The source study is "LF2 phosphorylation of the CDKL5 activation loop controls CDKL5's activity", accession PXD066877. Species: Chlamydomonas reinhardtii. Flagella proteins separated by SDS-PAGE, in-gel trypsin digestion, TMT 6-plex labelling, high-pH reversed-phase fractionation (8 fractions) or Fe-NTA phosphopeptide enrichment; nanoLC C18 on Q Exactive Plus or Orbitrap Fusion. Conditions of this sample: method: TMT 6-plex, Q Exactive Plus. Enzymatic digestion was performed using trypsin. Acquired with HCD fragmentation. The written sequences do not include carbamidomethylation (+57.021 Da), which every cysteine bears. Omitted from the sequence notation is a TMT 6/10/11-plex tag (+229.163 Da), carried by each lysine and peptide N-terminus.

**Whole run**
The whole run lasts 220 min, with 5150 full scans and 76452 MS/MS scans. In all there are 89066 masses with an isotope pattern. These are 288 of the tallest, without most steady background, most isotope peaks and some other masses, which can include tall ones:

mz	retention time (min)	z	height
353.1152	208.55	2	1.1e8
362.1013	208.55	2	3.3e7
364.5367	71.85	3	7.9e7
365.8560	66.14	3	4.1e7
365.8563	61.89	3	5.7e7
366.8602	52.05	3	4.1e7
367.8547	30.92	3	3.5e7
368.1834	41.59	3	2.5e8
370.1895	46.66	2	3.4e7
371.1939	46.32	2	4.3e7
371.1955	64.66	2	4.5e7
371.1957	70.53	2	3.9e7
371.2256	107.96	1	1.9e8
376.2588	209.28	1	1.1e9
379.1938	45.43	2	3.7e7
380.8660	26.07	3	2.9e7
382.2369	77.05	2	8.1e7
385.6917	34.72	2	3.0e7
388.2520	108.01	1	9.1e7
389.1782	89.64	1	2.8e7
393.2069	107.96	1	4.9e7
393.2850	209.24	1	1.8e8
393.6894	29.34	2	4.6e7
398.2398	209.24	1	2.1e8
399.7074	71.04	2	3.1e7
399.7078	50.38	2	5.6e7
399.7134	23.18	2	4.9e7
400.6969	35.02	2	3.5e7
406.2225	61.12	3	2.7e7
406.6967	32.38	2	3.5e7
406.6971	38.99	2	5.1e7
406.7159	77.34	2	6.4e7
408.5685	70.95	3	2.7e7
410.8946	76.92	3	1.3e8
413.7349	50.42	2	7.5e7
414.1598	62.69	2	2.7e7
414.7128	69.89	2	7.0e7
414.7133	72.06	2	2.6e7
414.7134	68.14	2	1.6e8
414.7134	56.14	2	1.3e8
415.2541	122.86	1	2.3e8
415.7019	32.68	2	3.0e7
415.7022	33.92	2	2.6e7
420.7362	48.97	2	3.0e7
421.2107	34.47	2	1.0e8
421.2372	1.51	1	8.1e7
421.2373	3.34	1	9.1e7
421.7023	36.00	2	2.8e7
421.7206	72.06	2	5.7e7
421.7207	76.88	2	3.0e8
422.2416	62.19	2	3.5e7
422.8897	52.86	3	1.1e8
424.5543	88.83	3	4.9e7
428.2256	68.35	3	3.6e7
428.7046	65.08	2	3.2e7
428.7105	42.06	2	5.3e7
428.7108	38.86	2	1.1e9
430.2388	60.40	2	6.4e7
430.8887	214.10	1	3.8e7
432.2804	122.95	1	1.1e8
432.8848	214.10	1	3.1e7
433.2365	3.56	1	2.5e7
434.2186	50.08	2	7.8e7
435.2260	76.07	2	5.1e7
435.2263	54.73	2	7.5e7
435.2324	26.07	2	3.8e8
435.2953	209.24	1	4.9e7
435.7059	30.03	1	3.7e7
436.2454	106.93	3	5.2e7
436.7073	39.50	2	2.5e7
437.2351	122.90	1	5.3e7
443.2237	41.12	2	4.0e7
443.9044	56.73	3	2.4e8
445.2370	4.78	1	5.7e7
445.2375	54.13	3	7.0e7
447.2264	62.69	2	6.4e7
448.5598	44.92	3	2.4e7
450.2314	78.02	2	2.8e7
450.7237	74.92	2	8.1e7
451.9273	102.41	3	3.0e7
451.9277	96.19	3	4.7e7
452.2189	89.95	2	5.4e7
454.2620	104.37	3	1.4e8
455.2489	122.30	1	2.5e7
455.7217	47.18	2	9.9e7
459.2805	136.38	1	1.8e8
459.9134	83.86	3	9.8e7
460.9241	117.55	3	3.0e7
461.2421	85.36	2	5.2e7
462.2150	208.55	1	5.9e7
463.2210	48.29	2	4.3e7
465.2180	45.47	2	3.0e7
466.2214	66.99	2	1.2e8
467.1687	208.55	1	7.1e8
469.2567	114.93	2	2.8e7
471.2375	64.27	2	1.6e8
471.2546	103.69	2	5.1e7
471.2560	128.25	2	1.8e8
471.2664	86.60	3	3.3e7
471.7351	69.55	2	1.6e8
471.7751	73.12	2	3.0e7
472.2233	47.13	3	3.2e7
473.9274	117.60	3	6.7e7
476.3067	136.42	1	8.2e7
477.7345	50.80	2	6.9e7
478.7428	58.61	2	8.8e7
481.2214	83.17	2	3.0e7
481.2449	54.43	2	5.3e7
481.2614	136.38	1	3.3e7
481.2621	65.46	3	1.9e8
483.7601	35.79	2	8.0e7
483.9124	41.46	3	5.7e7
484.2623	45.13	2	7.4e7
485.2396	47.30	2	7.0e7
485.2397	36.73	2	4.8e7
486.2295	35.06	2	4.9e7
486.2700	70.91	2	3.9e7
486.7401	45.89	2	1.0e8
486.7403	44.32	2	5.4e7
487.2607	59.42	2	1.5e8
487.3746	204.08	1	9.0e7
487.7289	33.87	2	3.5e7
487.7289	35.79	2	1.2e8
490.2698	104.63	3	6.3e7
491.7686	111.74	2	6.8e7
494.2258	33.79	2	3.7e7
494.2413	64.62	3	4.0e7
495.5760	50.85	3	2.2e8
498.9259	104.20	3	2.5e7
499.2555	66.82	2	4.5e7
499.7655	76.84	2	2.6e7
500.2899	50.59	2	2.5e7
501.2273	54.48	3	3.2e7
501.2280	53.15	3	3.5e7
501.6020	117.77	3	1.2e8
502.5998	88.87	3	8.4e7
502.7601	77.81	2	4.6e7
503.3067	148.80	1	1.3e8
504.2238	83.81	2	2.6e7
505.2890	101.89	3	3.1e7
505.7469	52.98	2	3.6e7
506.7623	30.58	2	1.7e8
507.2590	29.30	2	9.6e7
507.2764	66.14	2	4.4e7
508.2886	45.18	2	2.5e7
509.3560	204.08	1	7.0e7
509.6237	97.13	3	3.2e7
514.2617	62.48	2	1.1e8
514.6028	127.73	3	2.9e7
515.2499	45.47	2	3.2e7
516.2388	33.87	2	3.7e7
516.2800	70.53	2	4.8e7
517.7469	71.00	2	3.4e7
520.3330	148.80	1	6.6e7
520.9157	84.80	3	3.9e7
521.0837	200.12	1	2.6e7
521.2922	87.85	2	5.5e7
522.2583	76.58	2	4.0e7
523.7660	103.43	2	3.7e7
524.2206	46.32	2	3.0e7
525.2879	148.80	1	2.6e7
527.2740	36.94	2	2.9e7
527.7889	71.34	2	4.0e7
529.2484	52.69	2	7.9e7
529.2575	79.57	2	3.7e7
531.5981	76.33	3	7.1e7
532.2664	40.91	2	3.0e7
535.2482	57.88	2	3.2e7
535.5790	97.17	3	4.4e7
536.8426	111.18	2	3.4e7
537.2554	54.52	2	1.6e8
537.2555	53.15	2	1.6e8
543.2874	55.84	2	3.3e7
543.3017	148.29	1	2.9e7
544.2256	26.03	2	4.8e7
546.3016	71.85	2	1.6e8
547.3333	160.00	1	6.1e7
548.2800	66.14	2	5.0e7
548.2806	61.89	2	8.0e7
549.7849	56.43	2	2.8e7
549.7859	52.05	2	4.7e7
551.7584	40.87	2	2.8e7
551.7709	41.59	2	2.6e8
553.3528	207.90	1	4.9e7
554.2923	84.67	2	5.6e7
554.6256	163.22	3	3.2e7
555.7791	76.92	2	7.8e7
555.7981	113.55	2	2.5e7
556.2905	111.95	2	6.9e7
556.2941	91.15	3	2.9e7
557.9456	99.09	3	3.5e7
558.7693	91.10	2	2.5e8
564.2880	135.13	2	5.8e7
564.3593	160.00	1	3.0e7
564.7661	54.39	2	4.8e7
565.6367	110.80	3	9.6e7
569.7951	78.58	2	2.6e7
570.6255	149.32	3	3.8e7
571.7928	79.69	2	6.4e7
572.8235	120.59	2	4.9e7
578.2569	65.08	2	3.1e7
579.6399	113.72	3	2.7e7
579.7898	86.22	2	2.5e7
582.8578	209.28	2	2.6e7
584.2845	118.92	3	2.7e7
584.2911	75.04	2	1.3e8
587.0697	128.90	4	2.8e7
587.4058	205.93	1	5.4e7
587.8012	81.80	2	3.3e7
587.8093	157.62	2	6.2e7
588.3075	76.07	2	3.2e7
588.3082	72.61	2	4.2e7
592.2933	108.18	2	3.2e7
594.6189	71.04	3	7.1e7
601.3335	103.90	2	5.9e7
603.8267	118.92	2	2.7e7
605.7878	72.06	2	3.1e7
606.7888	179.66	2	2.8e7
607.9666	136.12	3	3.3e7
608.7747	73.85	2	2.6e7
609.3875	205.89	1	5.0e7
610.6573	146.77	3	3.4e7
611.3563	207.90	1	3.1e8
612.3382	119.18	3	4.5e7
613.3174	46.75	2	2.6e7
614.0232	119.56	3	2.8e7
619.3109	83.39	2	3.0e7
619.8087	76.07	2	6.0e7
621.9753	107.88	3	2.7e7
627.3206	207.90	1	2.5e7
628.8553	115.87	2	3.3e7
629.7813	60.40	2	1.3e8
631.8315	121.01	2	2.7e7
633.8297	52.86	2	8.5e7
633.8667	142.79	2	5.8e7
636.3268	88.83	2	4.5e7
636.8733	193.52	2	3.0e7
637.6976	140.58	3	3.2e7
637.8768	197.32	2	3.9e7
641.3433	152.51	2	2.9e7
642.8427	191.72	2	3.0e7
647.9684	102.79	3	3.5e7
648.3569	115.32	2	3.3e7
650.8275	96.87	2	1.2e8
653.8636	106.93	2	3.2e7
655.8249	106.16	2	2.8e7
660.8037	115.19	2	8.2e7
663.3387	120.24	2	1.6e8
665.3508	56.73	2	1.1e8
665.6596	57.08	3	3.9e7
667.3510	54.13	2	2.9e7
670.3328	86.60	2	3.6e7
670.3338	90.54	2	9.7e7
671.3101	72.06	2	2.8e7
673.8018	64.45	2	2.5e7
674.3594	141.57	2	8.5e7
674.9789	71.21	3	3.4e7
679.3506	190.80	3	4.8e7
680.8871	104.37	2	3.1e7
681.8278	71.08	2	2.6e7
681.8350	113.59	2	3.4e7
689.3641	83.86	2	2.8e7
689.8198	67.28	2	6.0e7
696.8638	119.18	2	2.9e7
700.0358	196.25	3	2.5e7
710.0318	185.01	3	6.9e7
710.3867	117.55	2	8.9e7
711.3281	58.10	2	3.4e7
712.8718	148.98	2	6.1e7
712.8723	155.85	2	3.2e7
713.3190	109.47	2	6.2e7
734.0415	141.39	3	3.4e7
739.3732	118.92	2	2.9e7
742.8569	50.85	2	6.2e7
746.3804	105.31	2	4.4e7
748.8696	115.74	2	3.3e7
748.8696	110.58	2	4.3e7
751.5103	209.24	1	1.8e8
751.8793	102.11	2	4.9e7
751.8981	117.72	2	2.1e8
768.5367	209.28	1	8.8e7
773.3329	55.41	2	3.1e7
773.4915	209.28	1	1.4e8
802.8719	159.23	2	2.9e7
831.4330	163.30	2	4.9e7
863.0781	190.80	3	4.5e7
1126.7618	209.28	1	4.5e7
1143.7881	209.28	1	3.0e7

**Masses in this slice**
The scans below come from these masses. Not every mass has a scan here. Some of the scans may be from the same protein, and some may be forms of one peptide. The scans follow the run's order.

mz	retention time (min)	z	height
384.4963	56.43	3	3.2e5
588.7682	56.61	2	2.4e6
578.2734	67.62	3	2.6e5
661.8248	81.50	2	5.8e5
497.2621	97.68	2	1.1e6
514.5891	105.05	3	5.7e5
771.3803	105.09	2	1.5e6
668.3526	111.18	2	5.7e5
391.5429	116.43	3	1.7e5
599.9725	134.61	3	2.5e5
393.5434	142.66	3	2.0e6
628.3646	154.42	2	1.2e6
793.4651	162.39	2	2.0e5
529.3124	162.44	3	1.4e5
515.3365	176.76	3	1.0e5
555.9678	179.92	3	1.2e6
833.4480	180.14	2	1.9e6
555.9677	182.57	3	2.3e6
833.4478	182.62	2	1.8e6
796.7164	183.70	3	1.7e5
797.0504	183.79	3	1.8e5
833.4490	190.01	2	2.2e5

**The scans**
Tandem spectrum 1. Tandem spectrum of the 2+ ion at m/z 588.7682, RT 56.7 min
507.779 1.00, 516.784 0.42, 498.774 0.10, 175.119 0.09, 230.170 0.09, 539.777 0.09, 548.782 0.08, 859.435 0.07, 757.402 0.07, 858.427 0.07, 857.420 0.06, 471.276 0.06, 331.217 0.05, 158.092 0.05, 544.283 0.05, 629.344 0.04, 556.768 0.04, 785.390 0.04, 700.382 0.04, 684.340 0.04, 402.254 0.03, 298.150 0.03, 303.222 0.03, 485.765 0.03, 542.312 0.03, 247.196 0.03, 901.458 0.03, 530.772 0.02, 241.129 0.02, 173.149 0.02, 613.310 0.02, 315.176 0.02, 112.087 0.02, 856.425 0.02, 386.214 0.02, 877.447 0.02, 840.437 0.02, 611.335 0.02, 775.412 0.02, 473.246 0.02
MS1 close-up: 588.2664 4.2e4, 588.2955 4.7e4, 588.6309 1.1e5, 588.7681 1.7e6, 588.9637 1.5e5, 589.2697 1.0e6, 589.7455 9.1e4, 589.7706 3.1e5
Annotation:
  112.087 R-NH3 immonium
  158.092 y_1-NH3
  175.119 y_1
  230.170 cleaved tag
  303.222 a_1
  315.176 y_3-CH4SO
  331.217 b_1
  386.214 y_4-CH4SO
  402.254 b_2
  471.276 b_3-H3PO4
  473.246 y_5-CH4SO
  539.777 parent-H3PO4 2+
  542.312 b_4-H3PO4
  544.283 y_6-CH4SO
  556.768 parent-CH4SO 2+
  629.344 b_5-H3PO4
  700.382 b_6-H3PO4
  757.402 b_7-H3PO4
Rank 1: TAS[+79.9663]ASAGM[+15.9949]R
How sure: good
Lower-ranked matches: TASAS[+79.9663]AGM[+15.9949]R (speculative)
The site of the modification is ambiguous.
Source protein: PAS domain-containing protein (CHLRE_02g142166v5, A0A2K3E4J2)

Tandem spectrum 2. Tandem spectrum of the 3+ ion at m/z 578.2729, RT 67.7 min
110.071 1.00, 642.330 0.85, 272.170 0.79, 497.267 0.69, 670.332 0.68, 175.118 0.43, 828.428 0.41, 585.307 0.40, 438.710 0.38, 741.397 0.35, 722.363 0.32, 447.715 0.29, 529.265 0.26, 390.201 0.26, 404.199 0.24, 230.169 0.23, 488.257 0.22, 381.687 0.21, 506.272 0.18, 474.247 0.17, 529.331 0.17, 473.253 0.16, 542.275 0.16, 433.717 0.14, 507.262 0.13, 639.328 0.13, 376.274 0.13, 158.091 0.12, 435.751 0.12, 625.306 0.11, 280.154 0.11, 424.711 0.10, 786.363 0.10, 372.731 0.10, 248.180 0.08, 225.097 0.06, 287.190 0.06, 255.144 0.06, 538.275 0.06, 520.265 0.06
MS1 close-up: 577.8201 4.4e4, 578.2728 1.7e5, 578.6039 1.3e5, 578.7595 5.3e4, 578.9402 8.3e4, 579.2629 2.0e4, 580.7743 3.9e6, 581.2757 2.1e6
Annotation:
  110.071 H immonium
  158.091 y_1-NH3
  175.118 y_1
  225.097 internal-HS
  230.169 cleaved tag
  404.199 b_5-H3PO4 2+
  447.715 b_6-H3PO4 2+
  473.253 b_2
  474.247 y_11-H2O 2+
  488.257 y_6
  538.275 y_12-H2O 2+
  542.275 b_3-H3PO4
  585.307 y_7
  625.306 y_8-NH3
  642.330 y_8
  670.332 b_4-H3PO4
  741.397 y_9
  828.428 y_10
Rank 1: QDS[+79.9663]QHSVGPGAGGAR
How sure: firm
Source protein: PAS domain-containing protein (CHLRE_02g142166v5, A0A2K3E4J2)

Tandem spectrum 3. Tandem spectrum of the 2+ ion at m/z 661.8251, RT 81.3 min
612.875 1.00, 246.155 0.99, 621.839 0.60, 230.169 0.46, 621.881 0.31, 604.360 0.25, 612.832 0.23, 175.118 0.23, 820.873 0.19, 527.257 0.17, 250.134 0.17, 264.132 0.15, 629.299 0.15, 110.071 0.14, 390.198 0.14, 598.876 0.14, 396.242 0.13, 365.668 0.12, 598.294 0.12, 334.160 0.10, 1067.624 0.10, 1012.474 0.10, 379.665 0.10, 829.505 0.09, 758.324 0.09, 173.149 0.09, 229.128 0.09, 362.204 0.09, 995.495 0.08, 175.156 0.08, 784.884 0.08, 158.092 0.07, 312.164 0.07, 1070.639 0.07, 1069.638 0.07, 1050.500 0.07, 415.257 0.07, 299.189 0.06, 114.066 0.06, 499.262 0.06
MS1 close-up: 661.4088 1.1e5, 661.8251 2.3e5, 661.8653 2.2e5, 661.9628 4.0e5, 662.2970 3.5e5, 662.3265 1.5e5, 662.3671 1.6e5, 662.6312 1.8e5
Annotation:
  158.092 y_1-NH3
  175.118 y_1
  230.169 cleaved tag
  312.164 y_3-NH3
  612.832 parent-H3PO4 2+
Rank 1: S[+79.9663]GAGGGGAVAGPR
How sure: tentative
Source protein: PAS domain-containing protein (CHLRE_02g142166v5, A0A2K3E4J2), if the peptide is right

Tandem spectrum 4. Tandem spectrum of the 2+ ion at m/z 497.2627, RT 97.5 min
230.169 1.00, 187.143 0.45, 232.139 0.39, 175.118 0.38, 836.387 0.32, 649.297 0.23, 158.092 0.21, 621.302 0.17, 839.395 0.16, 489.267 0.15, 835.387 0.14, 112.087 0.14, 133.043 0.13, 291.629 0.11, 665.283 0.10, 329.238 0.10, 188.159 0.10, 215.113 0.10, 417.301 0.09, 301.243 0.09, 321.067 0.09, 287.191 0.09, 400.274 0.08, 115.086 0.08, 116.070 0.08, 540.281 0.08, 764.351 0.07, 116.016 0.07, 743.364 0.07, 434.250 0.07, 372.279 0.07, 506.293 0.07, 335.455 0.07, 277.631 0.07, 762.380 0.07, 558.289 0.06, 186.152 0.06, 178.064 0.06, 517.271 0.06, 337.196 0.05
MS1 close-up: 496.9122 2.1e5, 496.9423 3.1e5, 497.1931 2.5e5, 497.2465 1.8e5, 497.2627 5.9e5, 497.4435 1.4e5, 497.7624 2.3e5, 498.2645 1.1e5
Annotation:
  112.087 R-NH3 immonium
  133.043 C(cam) immonium
  158.092 y_1-NH3
  175.118 y_1
  215.113 y_2-NH3
  230.169 cleaved tag
  232.139 y_2
  489.267 b_3
  621.302 a_4
  649.297 b_4
  762.380 b_5
Rank 1: MGACLGR
How sure: good
Source protein: Uncharacterized protein (CHLRE_17g742400v5, A0A2K3CRV5)

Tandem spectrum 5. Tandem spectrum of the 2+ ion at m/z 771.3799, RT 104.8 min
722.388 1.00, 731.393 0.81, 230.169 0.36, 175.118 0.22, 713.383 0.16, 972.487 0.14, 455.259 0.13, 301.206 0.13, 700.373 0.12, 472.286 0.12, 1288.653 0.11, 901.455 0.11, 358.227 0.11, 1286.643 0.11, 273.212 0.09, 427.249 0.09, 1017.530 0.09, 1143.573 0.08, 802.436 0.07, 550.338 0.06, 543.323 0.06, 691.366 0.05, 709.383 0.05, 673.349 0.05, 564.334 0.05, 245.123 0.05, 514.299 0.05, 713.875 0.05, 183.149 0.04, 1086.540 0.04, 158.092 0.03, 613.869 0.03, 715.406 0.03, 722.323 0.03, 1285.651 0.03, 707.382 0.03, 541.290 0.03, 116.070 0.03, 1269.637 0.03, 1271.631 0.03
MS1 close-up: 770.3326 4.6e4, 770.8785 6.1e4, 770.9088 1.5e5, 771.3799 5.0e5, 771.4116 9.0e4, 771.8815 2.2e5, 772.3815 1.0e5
Annotation:
  158.092 y_1-NH3
  175.118 y_1
  230.169 cleaved tag
  245.123 y_2-NH3
  273.212 a_1
  301.206 b_1
  358.227 b_2
  427.249 b_3-H3PO4
  455.259 y_4-NH3
  472.286 y_4
  541.290 b_4-H3PO4
  543.323 y_5
  715.406 y_7
  722.388 parent-H3PO4 2+
  802.436 y_8
  901.455 b_8-H3PO4
  972.487 b_9-H3PO4
  1017.530 y_10
  1086.540 y_11-H3PO4
  1143.573 y_12-H3PO4
Rank 1: AGS[+79.9663]NTSTAAPLSR
How sure: firm
Source protein: PAS domain-containing protein (CHLRE_02g142166v5, A0A2K3E4J2)

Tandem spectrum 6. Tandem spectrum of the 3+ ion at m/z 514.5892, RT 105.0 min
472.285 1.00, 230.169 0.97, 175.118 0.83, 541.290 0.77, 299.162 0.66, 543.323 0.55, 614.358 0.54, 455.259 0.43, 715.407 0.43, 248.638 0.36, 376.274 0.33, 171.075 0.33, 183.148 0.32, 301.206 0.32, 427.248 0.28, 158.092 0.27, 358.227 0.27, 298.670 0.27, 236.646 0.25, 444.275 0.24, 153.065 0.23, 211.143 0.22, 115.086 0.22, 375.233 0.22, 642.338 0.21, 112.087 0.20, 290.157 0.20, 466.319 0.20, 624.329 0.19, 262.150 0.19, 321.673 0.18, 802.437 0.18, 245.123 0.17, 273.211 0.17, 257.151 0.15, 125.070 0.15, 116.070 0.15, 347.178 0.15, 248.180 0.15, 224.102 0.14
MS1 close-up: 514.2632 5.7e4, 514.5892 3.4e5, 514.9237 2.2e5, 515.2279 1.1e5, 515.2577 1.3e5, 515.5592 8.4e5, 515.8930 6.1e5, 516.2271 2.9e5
Same neutral mass as scan 5, at another charge and at about the same time. Shared peaks include that scan's b_1, b_2, y_1, y_4, y_5, y_7 and y_8.
Annotation:
  112.087 R-NH3 immonium
  158.092 y_1-NH3
  175.118 y_1
  183.148 internal-PL-CO
  211.143 internal-PL
  230.169 cleaved tag
  236.646 y_4 2+
  245.123 y_2-NH3
  262.150 y_2
  273.211 a_1
  301.206 b_1
  358.227 b_2
  375.233 y_3
  427.248 b_3-H3PO4
  455.259 y_4-NH3
  472.285 y_4
  541.290 b_4-H3PO4
  543.323 y_5
  614.358 y_6
  642.338 b_5-H3PO4
  715.407 y_7
  802.437 y_8
Rank 1: AGS[+79.9663]NTSTAAPLSR
How sure: good
Source protein: PAS domain-containing protein (CHLRE_02g142166v5, A0A2K3E4J2)

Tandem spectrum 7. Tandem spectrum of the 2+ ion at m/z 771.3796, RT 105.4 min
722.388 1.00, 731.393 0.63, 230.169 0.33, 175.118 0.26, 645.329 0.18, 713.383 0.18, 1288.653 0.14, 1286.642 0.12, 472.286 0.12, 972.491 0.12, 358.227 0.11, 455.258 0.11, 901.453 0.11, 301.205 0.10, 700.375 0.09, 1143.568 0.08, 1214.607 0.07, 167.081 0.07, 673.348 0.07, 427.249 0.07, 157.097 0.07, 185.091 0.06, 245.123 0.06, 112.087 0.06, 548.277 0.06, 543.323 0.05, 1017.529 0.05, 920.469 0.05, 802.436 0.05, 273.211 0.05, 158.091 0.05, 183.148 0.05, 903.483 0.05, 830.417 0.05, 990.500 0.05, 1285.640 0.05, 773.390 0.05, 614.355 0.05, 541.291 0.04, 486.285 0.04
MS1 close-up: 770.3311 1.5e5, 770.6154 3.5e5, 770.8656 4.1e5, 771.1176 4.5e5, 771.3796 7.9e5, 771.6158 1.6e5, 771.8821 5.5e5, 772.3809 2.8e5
Same precursor as scan 5. Recurring here: that scan's b_1, b_2, y_1, y_4, y_5, y_8 and y_10.
Annotation:
  112.087 R-NH3 immonium
  158.091 y_1-NH3
  175.118 y_1
  230.169 cleaved tag
  245.123 y_2-NH3
  273.211 a_1
  301.205 b_1
  358.227 b_2
  427.249 b_3-H3PO4
  455.258 y_4-NH3
  472.286 y_4
  541.291 b_4-H3PO4
  543.323 y_5
  614.355 y_6
  722.388 parent-H3PO4 2+
  802.436 y_8
  830.417 b_7-H3PO4
  901.453 b_8-H3PO4
  903.483 y_9
  972.491 b_9-H3PO4
  1017.529 y_10
  1143.568 y_12-H3PO4
Rank 1: AGS[+79.9663]NTSTAAPLSR
How sure: firm
Source protein: PAS domain-containing protein (CHLRE_02g142166v5, A0A2K3E4J2)

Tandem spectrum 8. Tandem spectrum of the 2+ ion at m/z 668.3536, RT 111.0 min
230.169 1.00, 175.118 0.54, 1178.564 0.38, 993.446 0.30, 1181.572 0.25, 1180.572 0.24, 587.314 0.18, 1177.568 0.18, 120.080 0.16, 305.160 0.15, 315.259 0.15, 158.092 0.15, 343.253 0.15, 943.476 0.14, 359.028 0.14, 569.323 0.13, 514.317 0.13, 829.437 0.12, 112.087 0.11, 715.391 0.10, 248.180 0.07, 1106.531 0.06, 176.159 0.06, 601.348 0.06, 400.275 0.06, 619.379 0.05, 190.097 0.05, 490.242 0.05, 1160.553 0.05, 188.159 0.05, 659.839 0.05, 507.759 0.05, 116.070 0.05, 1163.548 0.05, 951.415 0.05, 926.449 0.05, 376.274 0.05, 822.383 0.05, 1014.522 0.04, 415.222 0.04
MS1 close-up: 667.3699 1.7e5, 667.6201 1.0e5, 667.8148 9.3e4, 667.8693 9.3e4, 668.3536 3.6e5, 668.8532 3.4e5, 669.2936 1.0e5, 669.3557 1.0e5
Annotation:
  112.087 R-NH3 immonium
  120.080 F immonium
  158.092 y_1-NH3
  175.118 y_1
  230.169 cleaved tag
  305.160 y_2-NH3
  315.259 a_1
  343.253 b_1
  400.275 b_2
  490.242 y_4-NH3
  514.317 b_3
  601.348 b_4
  659.839 parent-NH3 2+
  715.391 b_5
  822.383 y_7
  829.437 b_6
  926.449 b_7-NH3
  943.476 b_7
  993.446 y_9
  1014.522 b_8
Rank 1: LGNSNNNAFR
How sure: firm
Source protein: EF-hand domain-containing protein (CHLRE_10g466650v5, A8I1S7)

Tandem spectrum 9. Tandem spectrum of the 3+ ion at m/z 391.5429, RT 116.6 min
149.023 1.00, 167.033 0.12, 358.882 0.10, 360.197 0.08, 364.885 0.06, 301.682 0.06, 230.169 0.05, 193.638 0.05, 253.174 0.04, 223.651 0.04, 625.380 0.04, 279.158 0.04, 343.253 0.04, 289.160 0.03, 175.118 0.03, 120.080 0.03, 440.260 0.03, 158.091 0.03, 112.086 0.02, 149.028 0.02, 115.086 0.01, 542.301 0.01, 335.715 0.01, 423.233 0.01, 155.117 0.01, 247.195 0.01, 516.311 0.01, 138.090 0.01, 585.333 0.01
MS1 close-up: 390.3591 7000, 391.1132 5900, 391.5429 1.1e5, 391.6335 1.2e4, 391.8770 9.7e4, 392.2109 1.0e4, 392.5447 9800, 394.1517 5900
Annotation:
  112.086 R-NH3 immonium
  120.080 F immonium
  158.091 y_1-NH3
  175.118 y_1
  193.638 b_1 2+
  230.169 cleaved tag
  289.160 y_3
  301.682 b_3-H3PO4 2+
  358.882 parent-H3PO4 3+
  360.197 y_4
  516.311 b_2-NH3
  542.301 y_6-H3PO4
Rank 1: RFS[+79.9663]IAGGR
How sure: firm
Source protein: PAS domain-containing protein (CHLRE_02g142166v5, A0A2K3E4J2)

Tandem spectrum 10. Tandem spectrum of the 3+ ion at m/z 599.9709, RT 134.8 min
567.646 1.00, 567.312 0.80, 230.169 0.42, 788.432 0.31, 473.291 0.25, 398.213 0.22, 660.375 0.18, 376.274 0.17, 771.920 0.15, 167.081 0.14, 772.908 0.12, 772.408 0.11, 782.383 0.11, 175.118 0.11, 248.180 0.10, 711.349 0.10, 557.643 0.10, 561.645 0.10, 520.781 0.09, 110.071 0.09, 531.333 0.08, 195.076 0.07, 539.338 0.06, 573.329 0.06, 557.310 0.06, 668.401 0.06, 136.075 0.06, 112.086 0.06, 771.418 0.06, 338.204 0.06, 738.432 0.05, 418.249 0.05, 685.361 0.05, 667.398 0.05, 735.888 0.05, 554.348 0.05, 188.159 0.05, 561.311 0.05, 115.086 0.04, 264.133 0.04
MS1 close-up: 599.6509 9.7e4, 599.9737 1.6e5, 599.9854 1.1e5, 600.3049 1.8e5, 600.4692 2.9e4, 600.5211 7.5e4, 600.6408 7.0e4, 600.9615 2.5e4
Annotation:
  112.086 R-NH3 immonium
  175.118 y_1
  230.169 cleaved tag
  398.213 y_4-H3PO4
  418.249 b_2
  520.781 y_11-H3PO4 2+
  531.333 b_3
  567.312 parent-H3PO4 3+
  567.646 parent-H3PO4 3+ 13C
  660.375 b_4
  685.361 y_14-H3PO4 2+
  788.432 b_6
Rank 1: TSLEAGLASSRPGS[+79.9663]R
How sure: good
Lower-ranked matches: TSLEAGLASS[+79.9663]RPGSR (speculative); TSLEAGLAS[+79.9663]SRPGSR (speculative)
The site of the modification is ambiguous.
Source protein: PAS domain-containing protein (CHLRE_02g142166v5, A0A2K3E4J2)

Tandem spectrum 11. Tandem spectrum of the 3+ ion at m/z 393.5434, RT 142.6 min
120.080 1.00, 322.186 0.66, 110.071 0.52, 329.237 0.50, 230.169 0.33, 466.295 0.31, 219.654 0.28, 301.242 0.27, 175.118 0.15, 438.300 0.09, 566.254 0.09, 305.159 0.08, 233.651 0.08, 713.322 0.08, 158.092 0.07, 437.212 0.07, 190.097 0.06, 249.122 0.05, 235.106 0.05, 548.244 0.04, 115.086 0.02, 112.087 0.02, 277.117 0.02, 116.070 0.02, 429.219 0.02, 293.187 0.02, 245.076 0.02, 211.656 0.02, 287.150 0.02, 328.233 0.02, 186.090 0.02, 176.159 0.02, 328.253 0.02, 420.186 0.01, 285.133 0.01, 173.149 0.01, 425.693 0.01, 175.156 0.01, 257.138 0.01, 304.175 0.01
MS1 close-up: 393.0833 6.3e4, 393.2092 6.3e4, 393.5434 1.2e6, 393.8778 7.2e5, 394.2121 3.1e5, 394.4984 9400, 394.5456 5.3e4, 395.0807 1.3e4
Annotation:
  110.071 H immonium
  112.087 R-NH3 immonium
  120.080 F immonium
  158.092 y_1-NH3
  175.118 y_1
  230.169 cleaved tag
  233.651 b_2 2+
  245.076 internal-ED
  249.122 internal-FE-CO
  257.138 internal-HF-CO
  277.117 internal-FE
  285.133 internal-HF
  301.242 a_1
  304.175 y_2-H2O
  305.159 y_2-NH3
  322.186 y_2
  329.237 b_1
  420.186 y_3-NH3
  425.693 y_6 2+
  429.219 b_5 2+
  437.212 y_3
  438.300 a_2
  466.295 b_2
  548.244 y_4-H2O
  566.254 y_4
  713.322 y_5
Rank 1: VHFEDFR
How sure: firm
Source protein: EF-hand domain-containing protein (CHLRE_10g466650v5, A8I1S7)

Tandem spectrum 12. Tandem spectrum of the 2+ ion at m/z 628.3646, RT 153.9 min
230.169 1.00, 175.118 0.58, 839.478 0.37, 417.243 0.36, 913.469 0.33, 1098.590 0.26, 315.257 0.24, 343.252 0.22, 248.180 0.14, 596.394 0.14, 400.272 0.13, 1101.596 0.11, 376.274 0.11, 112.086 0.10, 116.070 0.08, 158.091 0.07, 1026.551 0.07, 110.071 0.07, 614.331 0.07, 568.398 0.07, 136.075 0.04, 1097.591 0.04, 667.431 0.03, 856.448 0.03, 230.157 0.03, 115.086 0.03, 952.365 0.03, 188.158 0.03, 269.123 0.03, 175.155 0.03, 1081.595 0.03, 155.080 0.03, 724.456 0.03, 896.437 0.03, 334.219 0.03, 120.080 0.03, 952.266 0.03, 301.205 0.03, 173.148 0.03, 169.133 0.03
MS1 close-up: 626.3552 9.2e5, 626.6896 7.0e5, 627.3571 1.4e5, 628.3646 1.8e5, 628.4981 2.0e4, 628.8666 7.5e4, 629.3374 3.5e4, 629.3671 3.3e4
Annotation:
  112.086 R-NH3 immonium
  155.080 internal-GP
  158.091 y_1-NH3
  175.118 y_1
  230.169 cleaved tag
  315.257 a_1
  343.252 b_1
  400.272 b_2
  417.243 y_3
  568.398 a_4
  596.394 b_4
  667.431 b_5
  724.456 b_6
  839.478 b_7
  856.448 y_8
  896.437 y_9-NH3
  913.469 y_9
  1081.595 b_9
Rank 1: IGPVAGDLER
How sure: firm
Source protein: EF-hand domain-containing protein (CHLRE_10g466650v5, A8I1S7)

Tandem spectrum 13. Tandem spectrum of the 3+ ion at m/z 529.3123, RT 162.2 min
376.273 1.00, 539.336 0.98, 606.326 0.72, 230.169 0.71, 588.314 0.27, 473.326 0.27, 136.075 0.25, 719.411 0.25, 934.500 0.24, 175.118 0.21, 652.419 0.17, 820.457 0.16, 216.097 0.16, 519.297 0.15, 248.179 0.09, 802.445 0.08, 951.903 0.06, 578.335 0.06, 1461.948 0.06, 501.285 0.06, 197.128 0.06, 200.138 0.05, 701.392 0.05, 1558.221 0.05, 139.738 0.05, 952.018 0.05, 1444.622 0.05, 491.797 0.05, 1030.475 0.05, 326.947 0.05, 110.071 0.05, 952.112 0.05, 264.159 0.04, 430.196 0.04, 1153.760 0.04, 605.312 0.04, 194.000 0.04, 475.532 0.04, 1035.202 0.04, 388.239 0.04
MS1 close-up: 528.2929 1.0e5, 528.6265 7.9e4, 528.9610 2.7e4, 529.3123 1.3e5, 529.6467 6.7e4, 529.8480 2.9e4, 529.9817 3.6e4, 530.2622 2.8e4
Annotation:
  136.075 Y immonium
  216.097 internal-TN
  230.169 cleaved tag
  376.273 y_1
  501.285 b_3-H2O
  519.297 b_3
  539.336 y_2
  578.335 a_4
  588.314 b_4-H2O
  606.326 b_4
  652.419 y_3
  701.392 b_5-H2O
  719.411 b_5
  802.445 b_6-H2O
  820.457 b_6
  934.500 b_7
Rank 1: TTSSLTNIYK
How sure: firm
Source protein: EF-hand domain-containing protein (CHLRE_10g466650v5, A8I1S7)

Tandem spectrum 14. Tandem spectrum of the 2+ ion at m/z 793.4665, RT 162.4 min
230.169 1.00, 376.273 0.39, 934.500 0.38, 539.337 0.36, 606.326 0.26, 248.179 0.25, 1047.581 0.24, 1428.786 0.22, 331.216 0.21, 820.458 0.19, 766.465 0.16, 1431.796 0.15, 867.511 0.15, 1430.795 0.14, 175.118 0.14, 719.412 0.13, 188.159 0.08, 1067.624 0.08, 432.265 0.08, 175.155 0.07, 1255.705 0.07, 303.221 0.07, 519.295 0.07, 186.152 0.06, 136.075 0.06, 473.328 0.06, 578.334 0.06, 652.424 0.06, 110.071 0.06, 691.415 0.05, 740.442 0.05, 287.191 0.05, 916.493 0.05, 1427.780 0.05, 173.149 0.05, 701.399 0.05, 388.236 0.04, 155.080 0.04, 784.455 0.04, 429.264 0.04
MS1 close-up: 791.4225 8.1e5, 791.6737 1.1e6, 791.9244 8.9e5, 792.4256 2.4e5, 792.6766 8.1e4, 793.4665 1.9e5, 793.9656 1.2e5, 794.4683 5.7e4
The same neutral mass as scan 13, in a different charge state and at about the same time. Recurring here: scan 13's b_3, b_4, b_5, b_6, b_7, y_1, y_2 and y_3.
Annotation:
  136.075 Y immonium
  230.169 cleaved tag
  303.221 a_1
  331.216 b_1
  376.273 y_1
  432.265 b_2
  519.295 b_3
  539.337 y_2
  578.334 a_4
  606.326 b_4
  652.424 y_3
  691.415 a_5
  701.399 b_5-H2O
  719.412 b_5
  766.465 y_4
  784.455 parent-H2O 2+
  820.458 b_6
  867.511 y_5
  916.493 b_7-H2O
  934.500 b_7
  1047.581 b_8
  1067.624 y_7
  1255.705 y_9
Rank 1: TTSSLTNIYK
How sure: firm
Source protein: EF-hand domain-containing protein (CHLRE_10g466650v5, A8I1S7)

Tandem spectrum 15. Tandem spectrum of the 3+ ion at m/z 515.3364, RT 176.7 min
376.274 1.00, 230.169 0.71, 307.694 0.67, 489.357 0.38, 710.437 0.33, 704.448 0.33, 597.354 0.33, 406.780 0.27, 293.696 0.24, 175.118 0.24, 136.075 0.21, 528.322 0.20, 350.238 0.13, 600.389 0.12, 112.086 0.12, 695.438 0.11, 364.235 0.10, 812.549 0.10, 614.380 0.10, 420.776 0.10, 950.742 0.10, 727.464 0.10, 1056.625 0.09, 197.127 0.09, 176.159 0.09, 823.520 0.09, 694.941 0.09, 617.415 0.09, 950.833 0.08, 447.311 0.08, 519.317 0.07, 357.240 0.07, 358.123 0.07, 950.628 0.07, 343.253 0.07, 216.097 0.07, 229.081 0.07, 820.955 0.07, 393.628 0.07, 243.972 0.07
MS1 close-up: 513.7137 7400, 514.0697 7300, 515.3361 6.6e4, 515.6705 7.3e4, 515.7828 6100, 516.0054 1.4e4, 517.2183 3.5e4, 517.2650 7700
Annotation:
  112.086 R-NH3 immonium
  216.097 internal-SQ
  230.169 cleaved tag
  307.694 b_3 2+
  364.235 b_4 2+
  376.274 y_1
  420.776 b_5 2+
  489.357 y_2
  519.317 b_7-H2O 2+
  528.322 b_7 2+
  597.354 b_3-NH3
  600.389 y_3-NH3
  614.380 b_3
  617.415 y_3
  704.448 y_4
  710.437 b_4-NH3
  727.464 b_4
  823.520 b_5-NH3
Rank 1: RVELLSQLK
How sure: firm
Source protein: EF-hand domain-containing protein (CHLRE_10g466650v5, A8I1S7)

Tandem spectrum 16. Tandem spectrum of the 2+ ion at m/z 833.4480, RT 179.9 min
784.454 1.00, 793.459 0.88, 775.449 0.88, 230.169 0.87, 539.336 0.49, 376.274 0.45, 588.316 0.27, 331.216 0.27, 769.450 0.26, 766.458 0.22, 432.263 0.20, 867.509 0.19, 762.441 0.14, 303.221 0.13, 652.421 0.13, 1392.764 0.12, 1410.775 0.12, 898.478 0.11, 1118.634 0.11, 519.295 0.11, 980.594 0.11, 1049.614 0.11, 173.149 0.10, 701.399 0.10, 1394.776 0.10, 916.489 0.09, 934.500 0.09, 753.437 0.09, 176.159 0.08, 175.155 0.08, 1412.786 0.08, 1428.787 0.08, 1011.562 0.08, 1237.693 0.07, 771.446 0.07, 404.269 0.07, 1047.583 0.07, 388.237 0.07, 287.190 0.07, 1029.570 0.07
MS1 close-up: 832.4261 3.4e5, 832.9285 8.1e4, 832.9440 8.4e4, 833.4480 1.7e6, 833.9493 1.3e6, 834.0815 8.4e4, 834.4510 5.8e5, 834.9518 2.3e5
Relative to scan 14, the neutral mass is about 79.96 Da heavier. Shared peaks include that scan's b_1, b_2, b_3, y_1, y_2, y_3, y_4 and y_5.
Annotation:
  230.169 cleaved tag
  303.221 a_1
  331.216 b_1
  376.274 y_1
  404.269 a_2
  432.263 b_2
  519.295 b_3
  539.336 y_2
  588.316 b_4-H3PO4
  652.421 y_3
  701.399 b_5-H3PO4
  766.458 y_4
  784.454 parent-H3PO4 2+
  867.509 y_5
  916.489 b_7-H3PO4
  980.594 y_6
  1029.570 b_8-H3PO4
  1049.614 y_7-H3PO4
  1237.693 y_9-H3PO4
Rank 1: TTSS[+79.9663]LTNIYK
How sure: firm
Source protein: EF-hand domain-containing protein (CHLRE_10g466650v5, A8I1S7)

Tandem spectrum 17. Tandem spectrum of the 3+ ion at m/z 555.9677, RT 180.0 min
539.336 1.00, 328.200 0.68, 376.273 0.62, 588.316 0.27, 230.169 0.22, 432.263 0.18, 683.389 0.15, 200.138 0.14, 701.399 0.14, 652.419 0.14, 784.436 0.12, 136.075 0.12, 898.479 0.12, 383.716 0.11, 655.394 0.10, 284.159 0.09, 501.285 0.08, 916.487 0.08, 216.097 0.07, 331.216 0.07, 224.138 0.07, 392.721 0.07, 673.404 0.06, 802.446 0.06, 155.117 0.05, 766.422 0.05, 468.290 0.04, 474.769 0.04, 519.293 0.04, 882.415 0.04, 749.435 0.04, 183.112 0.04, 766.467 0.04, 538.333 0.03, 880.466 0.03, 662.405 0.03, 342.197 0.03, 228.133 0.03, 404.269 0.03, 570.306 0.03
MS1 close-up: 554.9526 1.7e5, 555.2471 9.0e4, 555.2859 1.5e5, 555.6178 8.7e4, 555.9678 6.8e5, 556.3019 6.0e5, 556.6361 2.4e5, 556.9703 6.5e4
Same neutral mass as scan 16, at another charge and at about the same time. The peaks in common include scan 16's b_1, b_2, b_3, y_1, y_2, y_3 and y_4.
Annotation:
  136.075 Y immonium
  200.138 internal-NI-CO
  216.097 internal-TN
  228.133 internal-NI
  230.169 cleaved tag
  331.216 b_1
  376.273 y_1
  404.269 a_2
  432.263 b_2
  501.285 b_3-H2O
  519.293 b_3
  539.336 y_2
  588.316 b_4-H3PO4
  652.419 y_3
  701.399 b_5-H3PO4
  749.435 y_4-NH3
  766.467 y_4
  802.446 b_6-H3PO4
  882.415 b_6-H2O
  916.487 b_7-H3PO4
Rank 1: TTSS[+79.9663]LTNIYK
How sure: good
Lower-ranked matches: TTS[+79.9663]SLTNIYK (speculative)
The site of the modification is ambiguous.
Source protein: EF-hand domain-containing protein (CHLRE_10g466650v5, A8I1S7)

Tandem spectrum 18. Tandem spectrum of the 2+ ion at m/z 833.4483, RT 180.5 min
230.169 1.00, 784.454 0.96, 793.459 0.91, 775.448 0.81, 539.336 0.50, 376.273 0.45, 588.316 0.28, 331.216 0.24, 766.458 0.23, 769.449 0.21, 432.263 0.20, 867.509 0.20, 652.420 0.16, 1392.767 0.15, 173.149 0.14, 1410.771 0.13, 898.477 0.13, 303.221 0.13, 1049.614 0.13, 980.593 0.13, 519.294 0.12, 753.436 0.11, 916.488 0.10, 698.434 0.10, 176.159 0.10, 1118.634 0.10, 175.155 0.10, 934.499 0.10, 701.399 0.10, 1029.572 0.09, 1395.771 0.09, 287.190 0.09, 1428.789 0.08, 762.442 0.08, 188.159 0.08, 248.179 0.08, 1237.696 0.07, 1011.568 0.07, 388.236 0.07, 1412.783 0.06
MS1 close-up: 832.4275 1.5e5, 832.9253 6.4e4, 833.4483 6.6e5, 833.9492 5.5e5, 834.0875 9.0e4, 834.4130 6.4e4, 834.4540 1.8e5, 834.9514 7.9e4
Same precursor as scan 16. Recurring here: that scan's b_2, b_3, y_1, y_2, y_3, y_4, y_5 and y_6.
Annotation:
  230.169 cleaved tag
  303.221 a_1
  331.216 b_1
  376.273 y_1
  432.263 b_2
  519.294 b_3
  539.336 y_2
  588.316 b_4-H3PO4
  652.420 y_3
  701.399 b_5-H3PO4
  766.458 y_4
  784.454 parent-H3PO4 2+
  867.509 y_5
  916.488 b_7-H3PO4
  980.593 y_6
  1029.572 b_8-H3PO4
  1049.614 y_7-H3PO4
  1237.696 y_9-H3PO4
Rank 1: TTSS[+79.9663]LTNIYK
How sure: firm
Source protein: EF-hand domain-containing protein (CHLRE_10g466650v5, A8I1S7)

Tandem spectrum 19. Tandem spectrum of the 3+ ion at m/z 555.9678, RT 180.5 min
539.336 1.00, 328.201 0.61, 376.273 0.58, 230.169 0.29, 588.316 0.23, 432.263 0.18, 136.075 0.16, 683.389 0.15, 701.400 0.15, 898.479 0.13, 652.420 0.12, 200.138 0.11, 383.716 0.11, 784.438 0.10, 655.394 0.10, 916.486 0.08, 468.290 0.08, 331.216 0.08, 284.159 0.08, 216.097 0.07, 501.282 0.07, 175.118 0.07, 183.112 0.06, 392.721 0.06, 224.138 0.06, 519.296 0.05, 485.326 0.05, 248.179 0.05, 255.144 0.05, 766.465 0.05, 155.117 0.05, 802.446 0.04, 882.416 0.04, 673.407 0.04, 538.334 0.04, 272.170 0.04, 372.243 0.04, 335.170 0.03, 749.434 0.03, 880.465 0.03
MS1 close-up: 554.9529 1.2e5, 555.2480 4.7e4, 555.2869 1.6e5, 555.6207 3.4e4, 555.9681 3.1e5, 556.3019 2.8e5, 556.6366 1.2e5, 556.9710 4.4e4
Same neutral mass as scan 16, at another charge. Recurring here: that scan's b_1, b_2, b_3, y_1, y_2, y_3 and y_4.
Annotation:
  136.075 Y immonium
  216.097 internal-TN
  230.169 cleaved tag
  331.216 b_1
  376.273 y_1
  432.263 b_2
  501.282 b_3-H2O
  519.296 b_3
  539.336 y_2
  588.316 b_4-H3PO4
  652.420 y_3
  701.400 b_5-H3PO4
  749.434 y_4-NH3
  766.465 y_4
  802.446 b_6-H3PO4
  882.416 b_6-H2O
  916.486 b_7-H3PO4
Rank 1: TTSS[+79.9663]LTNIYK
How sure: good
Lower-ranked matches: TTS[+79.9663]SLTNIYK (speculative)
The site of the modification is ambiguous.
Source protein: EF-hand domain-containing protein (CHLRE_10g466650v5, A8I1S7)

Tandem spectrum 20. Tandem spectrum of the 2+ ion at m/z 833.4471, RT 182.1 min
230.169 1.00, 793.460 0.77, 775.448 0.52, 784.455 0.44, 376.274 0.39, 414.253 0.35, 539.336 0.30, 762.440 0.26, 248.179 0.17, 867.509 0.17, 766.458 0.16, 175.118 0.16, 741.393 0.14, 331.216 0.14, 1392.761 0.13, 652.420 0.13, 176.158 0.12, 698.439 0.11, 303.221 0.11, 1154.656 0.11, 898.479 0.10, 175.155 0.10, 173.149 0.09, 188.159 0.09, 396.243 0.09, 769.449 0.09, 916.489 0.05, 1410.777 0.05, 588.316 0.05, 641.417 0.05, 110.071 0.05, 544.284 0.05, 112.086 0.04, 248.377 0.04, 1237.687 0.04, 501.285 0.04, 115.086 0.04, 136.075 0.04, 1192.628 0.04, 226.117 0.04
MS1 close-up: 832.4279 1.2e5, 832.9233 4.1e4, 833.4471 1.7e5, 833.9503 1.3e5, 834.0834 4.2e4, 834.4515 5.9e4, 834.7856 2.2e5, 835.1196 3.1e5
Same neutral mass as scan 17, at another charge, but 2 min later. A modification may sit on another residue here, which would move the fragments between the two sites. Recurring here: scan 17's b_1, y_1, y_2, y_3 and y_4.
Annotation:
  136.075 Y immonium
  230.169 cleaved tag
  303.221 a_1
  331.216 b_1
  376.274 y_1
  414.253 b_2-H3PO4
  501.285 b_3-H3PO4
  539.336 y_2
  588.316 b_4-H3PO4
  652.420 y_3
  766.458 y_4
  784.455 parent-H3PO4 2+
  867.509 y_5
  916.489 b_7-H3PO4
  1154.656 y_8
  1192.628 b_9-H3PO4
  1237.687 y_9-H3PO4
Rank 1: TT[+79.9663]SSLTNIYK
How sure: good
Source protein: EF-hand domain-containing protein (CHLRE_10g466650v5, A8I1S7)

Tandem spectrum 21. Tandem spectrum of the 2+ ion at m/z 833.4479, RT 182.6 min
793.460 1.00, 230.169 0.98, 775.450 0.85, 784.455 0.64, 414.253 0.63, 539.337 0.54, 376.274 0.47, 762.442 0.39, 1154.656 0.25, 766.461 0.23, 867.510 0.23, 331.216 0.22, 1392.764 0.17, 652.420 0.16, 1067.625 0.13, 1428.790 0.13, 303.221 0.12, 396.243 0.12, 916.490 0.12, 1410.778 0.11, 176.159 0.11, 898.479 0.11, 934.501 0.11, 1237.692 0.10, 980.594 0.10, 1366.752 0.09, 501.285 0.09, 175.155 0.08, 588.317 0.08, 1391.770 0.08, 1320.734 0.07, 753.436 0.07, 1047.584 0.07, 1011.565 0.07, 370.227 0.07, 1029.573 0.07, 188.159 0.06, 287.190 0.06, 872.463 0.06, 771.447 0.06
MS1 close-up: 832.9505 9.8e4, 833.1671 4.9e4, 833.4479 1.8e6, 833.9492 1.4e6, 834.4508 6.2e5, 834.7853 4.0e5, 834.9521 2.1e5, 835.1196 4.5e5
Same neutral mass as scan 17, in a different charge state, but 3 min later. A modification may sit on another residue here, which would move the fragments between the two sites. The peaks in common include scan 17's b_1, y_1, y_2, y_3 and y_4.
Annotation:
  230.169 cleaved tag
  303.221 a_1
  331.216 b_1
  376.274 y_1
  414.253 b_2-H3PO4
  501.285 b_3-H3PO4
  539.337 y_2
  588.317 b_4-H3PO4
  652.420 y_3
  766.461 y_4
  784.455 parent-H3PO4 2+
  867.510 y_5
  916.490 b_7-H3PO4
  980.594 y_6
  1029.573 b_8-H3PO4
  1067.625 y_7
  1154.656 y_8
  1237.692 y_9-H3PO4
Rank 1: TT[+79.9663]SSLTNIYK
How sure: good
Source protein: EF-hand domain-containing protein (CHLRE_10g466650v5, A8I1S7)

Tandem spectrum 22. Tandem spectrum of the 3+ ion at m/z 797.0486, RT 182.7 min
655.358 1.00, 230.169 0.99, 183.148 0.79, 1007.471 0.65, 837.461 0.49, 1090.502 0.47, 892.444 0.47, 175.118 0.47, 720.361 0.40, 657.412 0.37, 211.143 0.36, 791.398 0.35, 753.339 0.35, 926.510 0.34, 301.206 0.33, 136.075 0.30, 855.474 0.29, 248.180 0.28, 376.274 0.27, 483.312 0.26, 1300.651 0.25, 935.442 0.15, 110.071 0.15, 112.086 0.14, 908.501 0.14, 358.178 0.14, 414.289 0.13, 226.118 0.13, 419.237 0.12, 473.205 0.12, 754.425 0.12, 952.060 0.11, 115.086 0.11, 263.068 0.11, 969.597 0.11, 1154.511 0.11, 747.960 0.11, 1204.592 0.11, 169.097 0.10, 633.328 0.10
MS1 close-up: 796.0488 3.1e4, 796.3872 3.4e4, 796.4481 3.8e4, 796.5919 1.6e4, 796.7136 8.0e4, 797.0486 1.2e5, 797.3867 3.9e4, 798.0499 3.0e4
Annotation:
  112.086 R-NH3 immonium
  169.097 internal-AP
  175.118 y_1
  183.148 internal-PI-CO
  211.143 internal-PI
  230.169 cleaved tag
  263.068 internal-M[+15.9949]D
  301.206 b_1
  358.178 internal-PIM[+15.9949]
  414.289 b_2
  473.205 internal-PIM[+15.9949]D
  483.312 b_3-H3PO4
  633.328 y_6
  655.358 b_5-H3PO4
  720.361 y_7
  753.339 b_5
  754.425 b_6-H3PO4
  791.398 y_8
  855.474 b_7-H3PO4
  892.444 y_9
  926.510 b_8-H3PO4
  935.442 b_7-H2O
  1007.471 y_10
  1090.502 y_11-CH4SO
  1154.511 y_11
  1300.651 y_13-CH4SO
Rank 1: AIS[+79.9663]GDVTAPIM[+15.9949]DTASNATATR at M+1
How sure: firm
Source protein: PAS domain-containing protein (CHLRE_02g142166v5, A0A2K3E4J2)

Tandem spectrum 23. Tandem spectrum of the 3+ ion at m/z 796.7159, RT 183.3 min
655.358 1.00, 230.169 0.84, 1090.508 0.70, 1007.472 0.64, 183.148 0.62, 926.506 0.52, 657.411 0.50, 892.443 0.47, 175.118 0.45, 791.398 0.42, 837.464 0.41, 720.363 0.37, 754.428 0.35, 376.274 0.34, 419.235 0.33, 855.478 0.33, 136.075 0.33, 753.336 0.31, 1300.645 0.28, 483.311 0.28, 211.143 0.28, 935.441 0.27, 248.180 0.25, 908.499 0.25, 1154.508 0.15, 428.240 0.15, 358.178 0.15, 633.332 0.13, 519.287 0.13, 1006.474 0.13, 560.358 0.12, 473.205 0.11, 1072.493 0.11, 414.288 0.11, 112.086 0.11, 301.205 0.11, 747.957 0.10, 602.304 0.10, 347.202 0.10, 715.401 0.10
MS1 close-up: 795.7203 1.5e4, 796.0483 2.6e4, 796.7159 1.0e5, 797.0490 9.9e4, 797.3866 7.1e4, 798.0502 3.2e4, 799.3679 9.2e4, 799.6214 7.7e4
Annotation:
  112.086 R-NH3 immonium
  175.118 y_1
  183.148 internal-PI-CO
  211.143 internal-PI
  230.169 cleaved tag
  301.205 b_1
  347.202 y_3
  358.178 internal-PIM[+15.9949]
  414.288 b_2
  473.205 internal-PIM[+15.9949]D
  483.311 b_3-H3PO4
  519.287 y_5
  633.332 y_6
  655.358 b_5-H3PO4
  720.363 y_7
  753.336 b_5
  754.428 b_6-H3PO4
  791.398 y_8
  855.478 b_7-H3PO4
  892.443 y_9
  926.506 b_8-H3PO4
  935.441 b_7-H2O
  1006.474 b_8-H2O
  1007.472 y_10
  1090.508 y_11-CH4SO
  1154.508 y_11
  1300.645 y_13-CH4SO
Rank 1: AIS[+79.9663]GDVTAPIM[+15.9949]DTASNATATR
How sure: firm
Source protein: PAS domain-containing protein (CHLRE_02g142166v5, A0A2K3E4J2)

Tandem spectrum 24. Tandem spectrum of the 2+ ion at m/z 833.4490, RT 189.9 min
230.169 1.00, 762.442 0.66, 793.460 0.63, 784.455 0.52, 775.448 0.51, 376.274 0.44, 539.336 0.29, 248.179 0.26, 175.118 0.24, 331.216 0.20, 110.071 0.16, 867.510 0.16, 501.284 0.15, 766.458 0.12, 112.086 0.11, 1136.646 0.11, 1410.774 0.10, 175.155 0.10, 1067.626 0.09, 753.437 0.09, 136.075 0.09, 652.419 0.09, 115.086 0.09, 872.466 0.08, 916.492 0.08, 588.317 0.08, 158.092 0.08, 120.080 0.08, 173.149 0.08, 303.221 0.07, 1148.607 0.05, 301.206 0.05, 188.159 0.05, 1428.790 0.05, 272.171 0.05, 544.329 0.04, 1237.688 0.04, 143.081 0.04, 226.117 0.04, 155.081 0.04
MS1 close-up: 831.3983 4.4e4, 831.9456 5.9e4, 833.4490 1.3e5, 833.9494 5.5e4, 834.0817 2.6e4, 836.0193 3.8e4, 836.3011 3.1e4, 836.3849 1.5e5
The same precursor as scan 18, but 9 min later. A modification may sit on another residue here, which would move the fragments between the two sites. The peaks in common include scan 18's b_1, y_1, y_2, y_3, y_4 and y_5.
Annotation:
  136.075 Y immonium
  230.169 cleaved tag
  303.221 a_1
  331.216 b_1
  376.274 y_1
  501.284 b_3-H3PO4
  539.336 y_2
  588.317 b_4-H3PO4
  652.419 y_3
  766.458 y_4
  784.455 parent-H3PO4 2+
  867.510 y_5
  916.492 b_7-H3PO4
  1067.626 y_7
  1136.646 y_8-H3PO4
  1237.688 y_9-H3PO4
Rank 1: TTS[+79.9663]SLTNIYK
How sure: fair
Lower-ranked matches: TT[+79.9663]SSLTNIYK (speculative)
The site of the modification is ambiguous.
Source protein: EF-hand domain-containing protein (CHLRE_10g466650v5, A8I1S7)

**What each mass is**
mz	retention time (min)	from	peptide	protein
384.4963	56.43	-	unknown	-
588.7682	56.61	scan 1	TAS[+79.9663]ASAGM[+15.9949]R (site uncertain)	PAS domain-containing protein (A0A2K3E4J2)
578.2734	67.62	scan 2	QDS[+79.9663]QHSVGPGAGGAR	PAS domain-containing protein (A0A2K3E4J2)
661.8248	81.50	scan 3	S[+79.9663]GAGGGGAVAGPR (uncertain)	PAS domain-containing protein (A0A2K3E4J2), if the peptide is right
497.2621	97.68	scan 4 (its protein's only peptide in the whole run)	MGACLGR	Uncharacterized protein (A0A2K3CRV5) (rests on one peptide)
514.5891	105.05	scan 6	AGS[+79.9663]NTSTAAPLSR	PAS domain-containing protein (A0A2K3E4J2)
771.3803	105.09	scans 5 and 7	AGS[+79.9663]NTSTAAPLSR	PAS domain-containing protein (A0A2K3E4J2)
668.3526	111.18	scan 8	LGNSNNNAFR	EF-hand domain-containing protein (A8I1S7)
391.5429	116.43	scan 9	RFS[+79.9663]IAGGR	PAS domain-containing protein (A0A2K3E4J2)
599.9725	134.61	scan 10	TSLEAGLASSRPGS[+79.9663]R (site uncertain)	PAS domain-containing protein (A0A2K3E4J2)
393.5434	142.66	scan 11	VHFEDFR	EF-hand domain-containing protein (A8I1S7)
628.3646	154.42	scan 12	IGPVAGDLER	EF-hand domain-containing protein (A8I1S7)
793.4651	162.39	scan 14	TTSSLTNIYK	EF-hand domain-containing protein (A8I1S7)
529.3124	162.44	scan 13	TTSSLTNIYK	EF-hand domain-containing protein (A8I1S7)
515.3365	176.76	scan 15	RVELLSQLK	EF-hand domain-containing protein (A8I1S7)
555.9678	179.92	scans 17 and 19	TTSS[+79.9663]LTNIYK (site uncertain)	EF-hand domain-containing protein (A8I1S7)
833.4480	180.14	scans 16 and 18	TTSS[+79.9663]LTNIYK	EF-hand domain-containing protein (A8I1S7)
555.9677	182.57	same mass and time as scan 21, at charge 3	TT[+79.9663]SSLTNIYK	EF-hand domain-containing protein (A8I1S7)
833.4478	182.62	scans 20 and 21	TT[+79.9663]SSLTNIYK	EF-hand domain-containing protein (A8I1S7)
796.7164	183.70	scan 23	AIS[+79.9663]GDVTAPIM[+15.9949]DTASNATATR	PAS domain-containing protein (A0A2K3E4J2)
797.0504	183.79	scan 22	AIS[+79.9663]GDVTAPIM[+15.9949]DTASNATATR at M+1	PAS domain-containing protein (A0A2K3E4J2)
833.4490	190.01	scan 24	TTS[+79.9663]SLTNIYK (site uncertain)	EF-hand domain-containing protein (A8I1S7)

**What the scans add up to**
- Scans 1, 2, 5, 6, 7, 9, 10, 22 and 23: 6 peptides of PAS domain-containing protein (CHLRE_02g142166v5, A0A2K3E4J2). These scans cover residues 1087-1101, 2230-2250, 2576-2583, 3010-3018, 3029-3041 and 3104-3118 of its 3198 residues. Scan 3 may belong here too.
- Scans 8, 11, 12, 13, 14, 15, 16, 17, 18, 19, 20, 21 and 24: 5 peptides of EF-hand domain-containing protein (CHLRE_10g466650v5, A8I1S7). These scans cover residues 142-151, 177-186, 202-208, 272-280 and 283-292 of its 352 residues.